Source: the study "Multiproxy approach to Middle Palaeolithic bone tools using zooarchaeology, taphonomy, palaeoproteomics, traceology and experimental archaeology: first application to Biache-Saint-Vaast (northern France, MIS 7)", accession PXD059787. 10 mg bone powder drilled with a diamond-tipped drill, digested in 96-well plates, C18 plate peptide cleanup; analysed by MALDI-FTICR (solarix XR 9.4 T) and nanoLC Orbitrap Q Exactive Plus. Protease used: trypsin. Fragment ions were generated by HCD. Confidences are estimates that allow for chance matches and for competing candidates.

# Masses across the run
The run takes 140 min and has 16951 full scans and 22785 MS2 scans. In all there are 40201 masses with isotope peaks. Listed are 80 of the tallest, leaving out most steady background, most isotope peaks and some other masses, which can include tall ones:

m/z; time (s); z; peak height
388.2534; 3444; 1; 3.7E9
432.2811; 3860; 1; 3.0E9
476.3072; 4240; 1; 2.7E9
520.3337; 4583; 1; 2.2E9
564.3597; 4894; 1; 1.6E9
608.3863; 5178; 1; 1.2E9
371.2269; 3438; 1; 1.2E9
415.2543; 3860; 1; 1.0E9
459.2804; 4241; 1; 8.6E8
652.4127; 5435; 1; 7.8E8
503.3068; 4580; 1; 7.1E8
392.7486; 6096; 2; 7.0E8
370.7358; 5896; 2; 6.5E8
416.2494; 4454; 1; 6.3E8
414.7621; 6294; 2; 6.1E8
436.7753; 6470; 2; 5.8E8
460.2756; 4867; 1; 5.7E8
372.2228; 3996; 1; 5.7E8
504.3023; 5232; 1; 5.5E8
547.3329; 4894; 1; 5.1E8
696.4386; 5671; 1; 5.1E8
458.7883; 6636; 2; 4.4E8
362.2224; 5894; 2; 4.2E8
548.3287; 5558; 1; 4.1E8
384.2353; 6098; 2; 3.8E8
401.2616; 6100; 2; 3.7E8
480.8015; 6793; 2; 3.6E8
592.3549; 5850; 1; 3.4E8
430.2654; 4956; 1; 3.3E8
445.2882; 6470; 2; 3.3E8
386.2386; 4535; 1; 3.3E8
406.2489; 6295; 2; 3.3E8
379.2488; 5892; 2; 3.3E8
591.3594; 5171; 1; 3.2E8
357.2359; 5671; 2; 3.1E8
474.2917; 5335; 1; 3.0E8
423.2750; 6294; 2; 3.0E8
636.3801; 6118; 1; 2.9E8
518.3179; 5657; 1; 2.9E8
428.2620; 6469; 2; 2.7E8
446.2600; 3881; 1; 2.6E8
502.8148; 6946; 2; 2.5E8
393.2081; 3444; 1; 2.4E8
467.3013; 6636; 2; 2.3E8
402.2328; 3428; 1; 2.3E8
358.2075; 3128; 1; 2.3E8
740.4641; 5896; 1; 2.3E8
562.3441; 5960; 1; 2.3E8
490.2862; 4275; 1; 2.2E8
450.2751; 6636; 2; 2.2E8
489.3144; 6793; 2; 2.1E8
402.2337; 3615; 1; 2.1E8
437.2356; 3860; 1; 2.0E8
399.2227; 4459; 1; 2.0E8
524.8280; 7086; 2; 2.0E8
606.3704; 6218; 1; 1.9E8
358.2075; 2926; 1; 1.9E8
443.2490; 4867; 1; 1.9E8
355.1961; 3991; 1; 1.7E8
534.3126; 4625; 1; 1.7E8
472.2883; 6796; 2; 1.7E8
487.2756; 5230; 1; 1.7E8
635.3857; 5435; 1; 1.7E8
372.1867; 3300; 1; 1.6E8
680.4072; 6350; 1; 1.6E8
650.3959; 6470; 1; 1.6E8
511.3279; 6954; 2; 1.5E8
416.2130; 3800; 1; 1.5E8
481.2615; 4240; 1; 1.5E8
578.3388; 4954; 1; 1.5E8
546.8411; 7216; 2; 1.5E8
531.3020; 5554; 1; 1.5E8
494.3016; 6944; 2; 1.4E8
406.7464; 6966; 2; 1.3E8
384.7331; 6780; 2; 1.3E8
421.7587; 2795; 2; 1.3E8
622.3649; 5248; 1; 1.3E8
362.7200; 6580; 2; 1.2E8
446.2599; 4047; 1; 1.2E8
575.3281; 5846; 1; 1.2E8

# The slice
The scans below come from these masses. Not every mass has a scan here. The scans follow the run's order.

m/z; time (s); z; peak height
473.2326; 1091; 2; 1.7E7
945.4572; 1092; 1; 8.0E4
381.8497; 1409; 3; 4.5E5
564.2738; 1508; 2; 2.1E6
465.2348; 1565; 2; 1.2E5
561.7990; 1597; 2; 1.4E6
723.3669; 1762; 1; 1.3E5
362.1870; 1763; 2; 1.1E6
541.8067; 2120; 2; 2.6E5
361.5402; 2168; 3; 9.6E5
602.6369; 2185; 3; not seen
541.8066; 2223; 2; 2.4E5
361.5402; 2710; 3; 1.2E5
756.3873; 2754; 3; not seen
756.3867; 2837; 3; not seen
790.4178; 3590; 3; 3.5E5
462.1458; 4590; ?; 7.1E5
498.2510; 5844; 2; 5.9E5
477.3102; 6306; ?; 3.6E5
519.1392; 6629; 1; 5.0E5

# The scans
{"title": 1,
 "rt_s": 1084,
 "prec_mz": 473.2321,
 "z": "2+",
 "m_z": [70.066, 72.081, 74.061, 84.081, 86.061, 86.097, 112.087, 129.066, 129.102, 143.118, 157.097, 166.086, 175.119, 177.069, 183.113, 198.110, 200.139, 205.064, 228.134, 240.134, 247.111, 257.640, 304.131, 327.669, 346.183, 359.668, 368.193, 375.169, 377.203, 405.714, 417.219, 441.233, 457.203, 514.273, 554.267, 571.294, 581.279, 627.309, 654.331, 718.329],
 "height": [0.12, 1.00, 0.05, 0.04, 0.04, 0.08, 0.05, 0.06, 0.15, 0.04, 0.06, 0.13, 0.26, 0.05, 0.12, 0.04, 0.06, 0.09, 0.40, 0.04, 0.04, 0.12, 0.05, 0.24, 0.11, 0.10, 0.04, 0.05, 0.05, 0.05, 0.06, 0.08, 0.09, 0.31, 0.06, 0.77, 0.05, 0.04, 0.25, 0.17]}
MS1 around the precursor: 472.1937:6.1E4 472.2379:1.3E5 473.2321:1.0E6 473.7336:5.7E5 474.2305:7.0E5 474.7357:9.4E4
Putative peptide: AGVM[+15.9949]GPAGNR
Assignment confidence: secure
Runners-up: none in contention
Marked peaks: 175.119 y1; 346.183 y3; 417.219 y4; 514.273 y5; 257.640 y5(2+); 571.294 y6; 718.329 y7; 359.668 y7(2+); 129.066 b2; 228.134 b3; 375.169 b4; 554.267 y6-17; 654.331 y7-64; 327.669 y7-64(2+); 368.193 b5-64; 200.139 a3; 441.233 p-64(2+); 129.102 int(GV-28); 157.097 int(GV); 177.069 int(M[+15.9949]G-28); 205.064 int(M[+15.9949]G); 247.111 int(VM[+15.9949]); 304.131 int(GVM[+15.9949]); 70.066 immonium P; 72.081 immonium V; 112.087 immonium R-17

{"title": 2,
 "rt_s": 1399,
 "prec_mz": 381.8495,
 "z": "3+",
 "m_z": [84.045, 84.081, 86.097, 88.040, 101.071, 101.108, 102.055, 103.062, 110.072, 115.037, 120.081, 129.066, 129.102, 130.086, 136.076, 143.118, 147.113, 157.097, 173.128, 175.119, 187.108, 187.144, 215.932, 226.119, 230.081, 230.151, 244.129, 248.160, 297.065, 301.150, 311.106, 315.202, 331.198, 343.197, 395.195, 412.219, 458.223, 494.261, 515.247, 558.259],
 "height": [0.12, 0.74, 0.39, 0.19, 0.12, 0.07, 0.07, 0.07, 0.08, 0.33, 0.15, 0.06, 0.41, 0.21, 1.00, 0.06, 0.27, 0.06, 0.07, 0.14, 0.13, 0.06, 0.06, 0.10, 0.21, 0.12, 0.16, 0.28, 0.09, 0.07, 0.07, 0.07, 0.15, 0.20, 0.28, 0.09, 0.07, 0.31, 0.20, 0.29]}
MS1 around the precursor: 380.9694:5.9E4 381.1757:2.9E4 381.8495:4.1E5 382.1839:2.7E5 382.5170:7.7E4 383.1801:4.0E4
Putative peptide: KDVDGAYM[+15.9949]TK
Assignment confidence: secure
Runners-up: none in contention
Marked peaks: 147.113 y1; 248.160 y2; 395.195 y3; 558.259 y4; 244.129 b2; 343.197 b3; 458.223 b4; 515.247 b5; 129.102 y1-18; 130.086 y1-17; 230.151 y2-18; 331.198 y3-64; 494.261 y4-64; 226.119 b2-18; 101.108 a1; 315.202 a3; 101.071 int(GA-28); 129.066 int(GA); 311.106 int(YM[+15.9949]); 84.081 immonium K-17; 88.040 immonium D; 136.076 immonium Y

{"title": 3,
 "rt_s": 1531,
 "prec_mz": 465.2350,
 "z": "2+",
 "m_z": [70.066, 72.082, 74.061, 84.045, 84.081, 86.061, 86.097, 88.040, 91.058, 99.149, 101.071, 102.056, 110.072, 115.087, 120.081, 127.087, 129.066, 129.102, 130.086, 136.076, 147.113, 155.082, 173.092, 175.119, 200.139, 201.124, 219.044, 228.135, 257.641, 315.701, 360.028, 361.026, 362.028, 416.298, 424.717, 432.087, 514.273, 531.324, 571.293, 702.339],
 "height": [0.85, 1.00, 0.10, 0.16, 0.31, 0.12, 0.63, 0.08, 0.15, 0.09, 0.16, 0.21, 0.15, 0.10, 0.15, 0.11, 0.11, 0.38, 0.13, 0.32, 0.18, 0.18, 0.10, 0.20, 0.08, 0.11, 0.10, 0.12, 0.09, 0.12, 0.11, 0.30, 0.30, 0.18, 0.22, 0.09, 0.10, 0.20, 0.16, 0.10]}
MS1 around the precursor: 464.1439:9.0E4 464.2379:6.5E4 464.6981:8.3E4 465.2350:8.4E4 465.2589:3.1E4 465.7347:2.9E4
Relative to scan 1, the neutral mass is about 15.99 Da lighter. Shared peaks include scan 1's b2, b3, y1, y5, y5(2+) and y6. Moved by the same mass: scan 1's y7 to 702.339.
Putative peptide: AGVMGPAGNR
Assignment confidence: secure
Runners-up: none in contention
Marked peaks: 175.119 y1; 514.273 y5; 257.641 y5(2+); 571.293 y6; 702.339 y7; 129.066 b2; 228.135 b3; 101.071 a2; 200.139 a3; 70.066 immonium P; 72.082 immonium V

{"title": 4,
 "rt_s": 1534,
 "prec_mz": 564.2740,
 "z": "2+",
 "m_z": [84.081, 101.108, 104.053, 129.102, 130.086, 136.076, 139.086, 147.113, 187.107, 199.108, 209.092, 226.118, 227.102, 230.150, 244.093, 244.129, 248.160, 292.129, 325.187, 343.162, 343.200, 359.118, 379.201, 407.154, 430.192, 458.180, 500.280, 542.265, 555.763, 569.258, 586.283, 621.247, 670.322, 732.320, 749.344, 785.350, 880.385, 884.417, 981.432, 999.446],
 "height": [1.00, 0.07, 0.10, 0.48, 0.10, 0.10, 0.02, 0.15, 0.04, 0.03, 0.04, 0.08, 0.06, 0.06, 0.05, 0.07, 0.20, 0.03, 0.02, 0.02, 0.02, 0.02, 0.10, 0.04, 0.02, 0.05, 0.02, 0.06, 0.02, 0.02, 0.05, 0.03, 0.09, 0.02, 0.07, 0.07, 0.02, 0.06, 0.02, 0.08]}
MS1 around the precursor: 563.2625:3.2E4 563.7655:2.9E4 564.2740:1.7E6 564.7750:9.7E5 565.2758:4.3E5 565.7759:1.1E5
Relative to scan 2, the neutral mass is about 15.99 Da lighter. Shared peaks include scan 2's b2, b3, y1 and y2. Moved by the same mass: scan 2's y3 to 379.201, y4 to 542.265.
Putative peptide: KDVDGAYMTK
Assignment confidence: secure
Runners-up: none in contention
Marked peaks: 147.113 y1; 248.160 y2; 379.201 y3; 542.265 y4; 670.322 y6; 785.350 y7; 884.417 y8; 999.446 y9; 244.129 b2; 343.200 b3; 586.283 b6; 749.344 b7; 880.385 b8; 981.432 b9; 129.102 y1-18; 130.086 y1-17; 230.150 y2-18; 226.118 b2-18; 227.102 b2-17; 325.187 b3-18; 569.258 b6-17; 732.320 b7-17; 101.108 a1; 555.763 p-17(2+); 244.093 int(DGA); 292.129 int(GAY); 343.162 int(VDGA); 407.154 int(DGAY); 84.081 immonium K-17; 104.053 immonium M; 136.076 immonium Y

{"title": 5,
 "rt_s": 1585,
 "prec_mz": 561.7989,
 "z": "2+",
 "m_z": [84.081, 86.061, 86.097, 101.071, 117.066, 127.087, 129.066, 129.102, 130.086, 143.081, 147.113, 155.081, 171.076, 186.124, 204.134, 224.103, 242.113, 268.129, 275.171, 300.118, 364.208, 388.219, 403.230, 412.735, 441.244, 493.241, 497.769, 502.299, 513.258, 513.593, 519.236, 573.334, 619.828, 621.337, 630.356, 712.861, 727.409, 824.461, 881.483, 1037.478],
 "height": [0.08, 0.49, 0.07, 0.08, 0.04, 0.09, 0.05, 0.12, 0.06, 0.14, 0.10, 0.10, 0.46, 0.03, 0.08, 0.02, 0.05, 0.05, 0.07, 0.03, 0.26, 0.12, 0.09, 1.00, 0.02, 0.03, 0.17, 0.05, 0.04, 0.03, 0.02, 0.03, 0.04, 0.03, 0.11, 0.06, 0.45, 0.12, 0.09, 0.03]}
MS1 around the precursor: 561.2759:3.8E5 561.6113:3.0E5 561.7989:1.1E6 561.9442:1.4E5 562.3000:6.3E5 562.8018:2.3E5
Putative peptide: GAP[+15.9949]GPPGAVGAAGK
Assignment confidence: probable
Runners-up: none in contention
Marked peaks: 147.113 y1; 204.134 y2; 275.171 y3; 403.230 y5; 502.299 y6; 573.334 y7; 630.356 y8; 727.409 y9; 364.208 y9(2+); 824.461 y10; 412.735 y10(2+); 881.483 y11; 441.244 y11(2+); 497.769 y12(2+); 129.066 b2; 242.113 b3; 493.241 b6; 129.102 y1-18; 130.086 y1-17; 186.124 y2-18; 224.103 b3-18; 101.071 a2; 127.087 int(GP-28); 143.081 int(AA); 155.081 int(GP); 171.076 int(P[+15.9949]G); 268.129 int(P[+15.9949]GP); 84.081 immonium K-17

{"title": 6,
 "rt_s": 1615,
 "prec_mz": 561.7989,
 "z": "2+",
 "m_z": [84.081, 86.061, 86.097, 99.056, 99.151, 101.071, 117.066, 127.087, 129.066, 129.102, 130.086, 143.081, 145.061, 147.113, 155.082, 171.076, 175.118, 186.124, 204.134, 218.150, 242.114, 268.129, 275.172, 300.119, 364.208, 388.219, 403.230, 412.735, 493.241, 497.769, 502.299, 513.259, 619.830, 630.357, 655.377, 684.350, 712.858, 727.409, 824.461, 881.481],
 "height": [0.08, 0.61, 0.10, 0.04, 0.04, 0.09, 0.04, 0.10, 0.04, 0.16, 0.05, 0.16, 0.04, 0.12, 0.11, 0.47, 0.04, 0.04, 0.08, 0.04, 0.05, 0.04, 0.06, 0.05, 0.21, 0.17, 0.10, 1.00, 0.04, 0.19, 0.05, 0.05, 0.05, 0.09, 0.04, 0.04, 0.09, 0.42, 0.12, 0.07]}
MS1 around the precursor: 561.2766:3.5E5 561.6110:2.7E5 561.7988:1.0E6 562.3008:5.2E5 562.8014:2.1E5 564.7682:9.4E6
The same precursor as scan 5. Shared peaks include that scan's y6, y8, y9, y9(2+), y10, y10(2+), y11 and y12(2+).
Putative peptide: GAP[+15.9949]GPPGAVGAAGK
Assignment confidence: probable
Runners-up: none in contention
Marked peaks: 147.113 y1; 204.134 y2; 275.172 y3; 403.230 y5; 502.299 y6; 630.357 y8; 727.409 y9; 364.208 y9(2+); 824.461 y10; 412.735 y10(2+); 881.481 y11; 497.769 y12(2+); 129.066 b2; 242.114 b3; 493.241 b6; 129.102 y1-18; 130.086 y1-17; 186.124 y2-18; 101.071 a2; 127.087 int(GP-28); 143.081 int(AA); 155.082 int(GP); 171.076 int(P[+15.9949]G); 268.129 int(P[+15.9949]GP); 84.081 immonium K-17

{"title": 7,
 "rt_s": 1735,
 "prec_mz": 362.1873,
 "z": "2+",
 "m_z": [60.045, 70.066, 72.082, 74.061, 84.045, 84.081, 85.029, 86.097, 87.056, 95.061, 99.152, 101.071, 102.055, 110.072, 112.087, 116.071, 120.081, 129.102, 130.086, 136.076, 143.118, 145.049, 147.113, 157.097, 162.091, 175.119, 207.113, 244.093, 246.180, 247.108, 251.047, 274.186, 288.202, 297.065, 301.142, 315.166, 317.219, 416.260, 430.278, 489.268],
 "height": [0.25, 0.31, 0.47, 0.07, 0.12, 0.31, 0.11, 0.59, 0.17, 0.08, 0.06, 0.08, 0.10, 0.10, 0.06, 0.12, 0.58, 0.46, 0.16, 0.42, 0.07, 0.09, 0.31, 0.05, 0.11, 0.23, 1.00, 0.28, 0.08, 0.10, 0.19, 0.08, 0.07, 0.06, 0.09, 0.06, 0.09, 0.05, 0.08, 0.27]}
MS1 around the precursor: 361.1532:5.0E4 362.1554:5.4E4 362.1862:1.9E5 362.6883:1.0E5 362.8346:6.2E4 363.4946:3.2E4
Putative peptide: SFGDAVK
Assignment confidence: favoured
Runners-up: none in contention
Marked peaks: 147.113 y1; 246.180 y2; 317.219 y3; 489.268 y5; 129.102 y1-18; 130.086 y1-17; 60.045 a1; 207.113 a2; 244.093 int(GDA); 72.082 immonium V; 84.081 immonium K-17; 120.081 immonium F

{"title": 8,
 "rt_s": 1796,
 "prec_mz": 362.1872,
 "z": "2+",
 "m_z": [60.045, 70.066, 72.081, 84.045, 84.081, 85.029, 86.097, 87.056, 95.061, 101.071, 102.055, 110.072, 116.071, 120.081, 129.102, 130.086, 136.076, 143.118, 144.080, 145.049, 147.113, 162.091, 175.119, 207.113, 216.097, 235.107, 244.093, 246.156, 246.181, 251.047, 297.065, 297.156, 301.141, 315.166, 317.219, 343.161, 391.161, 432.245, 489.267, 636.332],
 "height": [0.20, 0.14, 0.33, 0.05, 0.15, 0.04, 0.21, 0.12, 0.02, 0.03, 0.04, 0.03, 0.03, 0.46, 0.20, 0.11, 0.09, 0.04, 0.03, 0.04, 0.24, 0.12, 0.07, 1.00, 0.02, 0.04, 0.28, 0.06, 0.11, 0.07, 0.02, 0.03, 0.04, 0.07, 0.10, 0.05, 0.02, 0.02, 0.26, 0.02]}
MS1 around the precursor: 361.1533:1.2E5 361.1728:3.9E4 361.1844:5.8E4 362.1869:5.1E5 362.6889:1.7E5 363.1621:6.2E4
Putative peptide: SFGDAVK
Assignment confidence: secure
Runners-up: none in contention
Marked peaks: 147.113 y1; 246.181 y2; 317.219 y3; 432.245 y4; 489.267 y5; 636.332 y6; 235.107 b2; 129.102 y1-18; 130.086 y1-17; 60.045 a1; 207.113 a2; 244.093 int(GDA); 343.161 int(GDAV); 391.161 int(FGDA); 72.081 immonium V; 84.081 immonium K-17; 120.081 immonium F

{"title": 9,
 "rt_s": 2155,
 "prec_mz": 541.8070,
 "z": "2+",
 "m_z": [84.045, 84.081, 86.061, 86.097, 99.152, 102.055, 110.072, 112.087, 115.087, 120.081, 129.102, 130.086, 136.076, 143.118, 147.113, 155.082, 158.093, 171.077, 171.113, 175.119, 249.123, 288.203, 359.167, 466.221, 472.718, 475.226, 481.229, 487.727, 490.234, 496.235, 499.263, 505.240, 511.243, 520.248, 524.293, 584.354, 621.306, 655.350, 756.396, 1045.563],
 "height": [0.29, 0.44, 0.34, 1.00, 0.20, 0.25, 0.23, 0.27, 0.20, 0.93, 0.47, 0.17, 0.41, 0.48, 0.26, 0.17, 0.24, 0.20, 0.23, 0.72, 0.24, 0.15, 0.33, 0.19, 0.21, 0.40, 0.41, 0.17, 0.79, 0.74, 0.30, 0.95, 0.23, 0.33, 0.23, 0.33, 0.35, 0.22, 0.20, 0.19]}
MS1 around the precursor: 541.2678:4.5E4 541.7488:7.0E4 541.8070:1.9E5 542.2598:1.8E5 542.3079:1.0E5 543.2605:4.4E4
Putative peptide: GLRGDVGPVGR
Assignment confidence: secure
Runners-up: none in contention
Marked peaks: 175.119 y1; 584.354 y6; 756.396 y8; 171.113 b2; 499.263 b5; 655.350 b7; 158.093 y1-17; 143.118 a2; 86.097 immonium L/I; 112.087 immonium R-17

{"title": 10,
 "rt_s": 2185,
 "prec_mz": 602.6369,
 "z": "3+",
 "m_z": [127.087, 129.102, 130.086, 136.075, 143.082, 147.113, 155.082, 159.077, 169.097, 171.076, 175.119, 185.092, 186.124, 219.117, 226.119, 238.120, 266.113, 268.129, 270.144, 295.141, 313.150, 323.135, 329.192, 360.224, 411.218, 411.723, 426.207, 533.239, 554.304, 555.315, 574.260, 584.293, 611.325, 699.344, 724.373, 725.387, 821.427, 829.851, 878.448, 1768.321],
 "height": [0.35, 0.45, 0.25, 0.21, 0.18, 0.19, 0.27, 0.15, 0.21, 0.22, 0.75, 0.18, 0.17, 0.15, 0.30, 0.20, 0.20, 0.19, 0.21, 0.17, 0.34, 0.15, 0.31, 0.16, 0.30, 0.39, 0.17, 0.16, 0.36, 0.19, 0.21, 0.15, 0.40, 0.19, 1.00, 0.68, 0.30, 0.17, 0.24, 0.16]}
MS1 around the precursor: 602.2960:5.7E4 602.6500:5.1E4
Putative peptide: GFPGERGVQGPP[+15.9949]GPQGPR
Assignment confidence: uncertain
Runners-up: none in contention
Marked peaks: 175.119 y1; 329.192 y3; 554.304 y5; 611.325 y6; 724.373 y7; 821.427 y8; 411.218 y8(2+); 878.448 y9; 268.129 int(GPP[+15.9949])

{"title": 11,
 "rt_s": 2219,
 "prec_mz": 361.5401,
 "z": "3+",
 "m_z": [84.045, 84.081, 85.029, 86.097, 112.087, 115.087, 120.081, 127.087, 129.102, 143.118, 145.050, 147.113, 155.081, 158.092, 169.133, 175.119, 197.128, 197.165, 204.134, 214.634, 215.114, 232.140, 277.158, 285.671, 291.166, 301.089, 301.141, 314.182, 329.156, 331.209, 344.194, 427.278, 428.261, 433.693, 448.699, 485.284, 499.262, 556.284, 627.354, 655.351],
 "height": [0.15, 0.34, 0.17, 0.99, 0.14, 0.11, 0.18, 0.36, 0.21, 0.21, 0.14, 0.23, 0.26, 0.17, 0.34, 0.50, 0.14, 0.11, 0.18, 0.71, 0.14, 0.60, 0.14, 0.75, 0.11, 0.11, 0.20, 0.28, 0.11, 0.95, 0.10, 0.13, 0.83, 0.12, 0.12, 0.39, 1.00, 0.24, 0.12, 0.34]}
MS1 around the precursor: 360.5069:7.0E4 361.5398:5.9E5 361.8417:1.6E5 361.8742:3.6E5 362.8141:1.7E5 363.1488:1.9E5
The same neutral mass as scan 9, at another charge. Shared peaks include that scan's b5, b7 and y1.
Putative peptide: GLRGDVGPVGR
Assignment confidence: secure
Runners-up: none in contention
Marked peaks: 175.119 y1; 232.140 y2; 331.209 y3; 428.261 y4; 214.634 y4(2+); 485.284 y5; 499.262 b5; 655.351 b7; 158.092 y1-17; 215.114 y2-17; 314.182 y3-17; 143.118 a2; 627.354 a7; 127.087 int(GP-28); 155.081 int(GP); 169.133 int(PV-28); 197.128 int(PV); 329.156 int(RGD); 86.097 immonium L/I; 112.087 immonium R-17

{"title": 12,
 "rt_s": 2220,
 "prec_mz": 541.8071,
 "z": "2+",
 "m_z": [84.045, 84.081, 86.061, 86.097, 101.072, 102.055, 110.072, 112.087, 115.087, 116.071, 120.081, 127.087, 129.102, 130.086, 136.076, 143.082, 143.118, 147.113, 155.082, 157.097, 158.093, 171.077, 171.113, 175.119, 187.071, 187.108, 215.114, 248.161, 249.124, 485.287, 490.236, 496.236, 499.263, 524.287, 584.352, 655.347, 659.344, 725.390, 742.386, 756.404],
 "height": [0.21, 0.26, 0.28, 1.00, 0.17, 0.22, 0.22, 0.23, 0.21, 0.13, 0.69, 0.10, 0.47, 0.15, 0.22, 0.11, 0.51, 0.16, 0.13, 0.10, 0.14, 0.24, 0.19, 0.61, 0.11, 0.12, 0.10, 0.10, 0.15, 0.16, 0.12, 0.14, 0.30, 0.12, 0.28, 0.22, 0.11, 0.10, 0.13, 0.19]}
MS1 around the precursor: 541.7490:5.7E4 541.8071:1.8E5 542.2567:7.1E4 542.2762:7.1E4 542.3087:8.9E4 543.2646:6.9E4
The same precursor as scan 9. Recurring here: that scan's b2, b5, b7, y1, y6 and y8.
Putative peptide: GLRGDVGPVGR
Assignment confidence: secure
Runners-up: none in contention
Marked peaks: 175.119 y1; 485.287 y5; 584.352 y6; 756.404 y8; 171.113 b2; 499.263 b5; 655.347 b7; 158.093 y1-17; 215.114 y2-17; 143.118 a2; 127.087 int(GP-28); 129.102 int(VG-28); 155.082 int(GP); 157.097 int(VG); 86.097 immonium L/I; 112.087 immonium R-17

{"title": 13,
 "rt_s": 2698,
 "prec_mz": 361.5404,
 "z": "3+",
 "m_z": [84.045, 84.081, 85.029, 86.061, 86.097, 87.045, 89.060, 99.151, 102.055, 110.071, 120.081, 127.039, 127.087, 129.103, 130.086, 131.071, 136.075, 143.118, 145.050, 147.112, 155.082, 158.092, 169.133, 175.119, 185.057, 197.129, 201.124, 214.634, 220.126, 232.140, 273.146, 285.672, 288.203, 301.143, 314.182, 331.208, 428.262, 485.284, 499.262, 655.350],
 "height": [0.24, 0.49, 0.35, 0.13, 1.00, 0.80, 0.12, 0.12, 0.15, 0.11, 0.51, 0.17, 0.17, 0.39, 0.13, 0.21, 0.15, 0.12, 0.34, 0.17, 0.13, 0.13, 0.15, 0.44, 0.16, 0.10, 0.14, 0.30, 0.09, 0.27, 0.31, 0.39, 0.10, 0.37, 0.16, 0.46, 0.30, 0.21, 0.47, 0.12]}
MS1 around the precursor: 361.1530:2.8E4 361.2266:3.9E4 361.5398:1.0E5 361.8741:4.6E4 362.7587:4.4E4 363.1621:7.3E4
The same neutral mass as scan 9, at another charge, but 9 min later. Shared peaks include that scan's b5, b7 and y1.
Putative peptide: GLRGDVGPVGR
Assignment confidence: secure
Runners-up: none in contention
Marked peaks: 175.119 y1; 232.140 y2; 331.208 y3; 428.262 y4; 214.634 y4(2+); 485.284 y5; 499.262 b5; 655.350 b7; 158.092 y1-17; 314.182 y3-17; 143.118 a2; 86.097 immonium L/I

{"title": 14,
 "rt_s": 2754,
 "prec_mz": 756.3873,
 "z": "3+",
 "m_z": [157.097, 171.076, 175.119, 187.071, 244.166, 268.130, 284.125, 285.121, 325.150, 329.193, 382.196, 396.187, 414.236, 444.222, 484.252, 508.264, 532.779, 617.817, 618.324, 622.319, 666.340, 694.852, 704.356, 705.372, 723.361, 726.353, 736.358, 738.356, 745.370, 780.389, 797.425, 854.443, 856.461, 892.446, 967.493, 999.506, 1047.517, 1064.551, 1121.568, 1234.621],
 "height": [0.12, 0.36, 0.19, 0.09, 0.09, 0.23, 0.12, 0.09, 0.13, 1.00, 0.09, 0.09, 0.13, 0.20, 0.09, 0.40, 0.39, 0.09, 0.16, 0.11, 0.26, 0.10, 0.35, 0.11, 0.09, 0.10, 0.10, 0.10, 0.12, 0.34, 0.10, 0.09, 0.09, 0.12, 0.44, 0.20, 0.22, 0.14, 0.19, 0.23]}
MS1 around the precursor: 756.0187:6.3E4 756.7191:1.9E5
Putative peptide: VGP[+15.9949]P[+15.9949]GPAGITGPP[+15.9949]GPP[+15.9949]GPAGKDGPR
Assignment confidence: favoured
Runners-up: none in contention
Marked peaks: 175.119 y1; 329.193 y3; 444.222 y4; 797.425 y8; 854.443 y9; 967.493 y10; 484.252 y10(2+); 1064.551 y11; 532.779 y11(2+); 1121.568 y12; 1234.621 y13; 617.817 y13(2+); 666.340 y14(2+); 694.852 y15(2+); 745.370 y16(2+); 999.506 y22(2+); 704.356 y23(3+); 723.361 y24(3+); 157.097 b2; 1047.517 y11-17; 171.076 int(GP[+15.9949]); 268.130 int(P[+15.9949]GP); 284.125 int(GP[+15.9949]P[+15.9949]); 325.150 int(GPP[+15.9949]G); 396.187 int(P[+15.9949]GPAG)

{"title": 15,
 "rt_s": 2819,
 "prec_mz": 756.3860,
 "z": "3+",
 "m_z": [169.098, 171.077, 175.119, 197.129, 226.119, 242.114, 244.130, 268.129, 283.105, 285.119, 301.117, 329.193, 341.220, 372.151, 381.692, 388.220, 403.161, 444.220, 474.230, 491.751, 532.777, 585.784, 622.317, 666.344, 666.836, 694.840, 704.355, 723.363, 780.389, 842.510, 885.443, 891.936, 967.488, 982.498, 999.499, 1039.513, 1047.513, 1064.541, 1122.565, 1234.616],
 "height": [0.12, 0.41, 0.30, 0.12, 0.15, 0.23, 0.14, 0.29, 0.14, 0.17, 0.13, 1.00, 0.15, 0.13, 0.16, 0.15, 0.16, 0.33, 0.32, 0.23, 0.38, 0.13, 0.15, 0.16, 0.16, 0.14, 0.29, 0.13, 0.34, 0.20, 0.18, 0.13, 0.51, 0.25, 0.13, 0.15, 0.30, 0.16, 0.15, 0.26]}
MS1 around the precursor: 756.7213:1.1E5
Putative peptide: VGP[+15.9949]P[+15.9949]GPAGITGPP[+15.9949]GPP[+15.9949]GPAGKDGPR
Assignment confidence: outside chance
Runners-up: none in contention
Marked peaks: 175.119 y1; 329.193 y3; 444.220 y4; 967.488 y10; 1064.541 y11; 532.777 y11(2+); 1234.616 y13; 666.344 y14(2+); 694.840 y15(2+); 999.499 y22(2+); 704.355 y23(3+); 723.363 y24(3+); 780.389 y8-17; 1047.513 y11-17; 169.098 int(PA); 171.077 int(GP[+15.9949]); 226.119 int(GPA); 244.130 int(KD); 268.129 int(P[+15.9949]GP)

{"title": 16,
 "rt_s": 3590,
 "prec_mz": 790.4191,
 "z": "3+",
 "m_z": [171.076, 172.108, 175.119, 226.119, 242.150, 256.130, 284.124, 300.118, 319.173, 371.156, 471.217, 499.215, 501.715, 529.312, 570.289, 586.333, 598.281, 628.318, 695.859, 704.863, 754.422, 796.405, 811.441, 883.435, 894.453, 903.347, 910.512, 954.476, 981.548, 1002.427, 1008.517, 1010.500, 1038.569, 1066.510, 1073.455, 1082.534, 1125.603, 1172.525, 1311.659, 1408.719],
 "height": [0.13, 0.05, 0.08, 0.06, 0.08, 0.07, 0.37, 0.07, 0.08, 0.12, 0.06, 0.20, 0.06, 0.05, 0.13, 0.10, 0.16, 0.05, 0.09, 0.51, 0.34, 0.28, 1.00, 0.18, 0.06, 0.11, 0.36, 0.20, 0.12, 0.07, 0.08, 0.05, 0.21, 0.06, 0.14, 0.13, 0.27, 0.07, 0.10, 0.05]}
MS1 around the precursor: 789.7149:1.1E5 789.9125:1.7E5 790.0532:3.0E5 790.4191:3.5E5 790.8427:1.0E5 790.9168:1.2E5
Putative peptide: no peptide assigned

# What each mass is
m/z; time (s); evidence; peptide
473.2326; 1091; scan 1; AGVM[+15.9949]GPAGNR
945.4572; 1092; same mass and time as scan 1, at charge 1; AGVM[+15.9949]GPAGNR
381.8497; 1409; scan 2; KDVDGAYM[+15.9949]TK
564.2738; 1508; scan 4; KDVDGAYMTK
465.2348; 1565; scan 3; AGVMGPAGNR
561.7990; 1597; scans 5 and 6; GAP[+15.9949]GPPGAVGAAGK
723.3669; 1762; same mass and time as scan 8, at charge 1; SFGDAVK
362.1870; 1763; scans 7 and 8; SFGDAVK
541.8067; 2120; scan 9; GLRGDVGPVGR
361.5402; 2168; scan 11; GLRGDVGPVGR
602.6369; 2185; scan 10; GFPGERGVQGPP[+15.9949]GPQGPR (only a guess)
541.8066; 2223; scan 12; GLRGDVGPVGR
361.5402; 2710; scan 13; GLRGDVGPVGR
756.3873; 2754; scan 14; VGP[+15.9949]P[+15.9949]GPAGITGPP[+15.9949]GPP[+15.9949]GPAGKDGPR (uncertain)
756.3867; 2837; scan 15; VGP[+15.9949]P[+15.9949]GPAGITGPP[+15.9949]GPP[+15.9949]GPAGKDGPR (only a guess)
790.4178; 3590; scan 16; unlabelled
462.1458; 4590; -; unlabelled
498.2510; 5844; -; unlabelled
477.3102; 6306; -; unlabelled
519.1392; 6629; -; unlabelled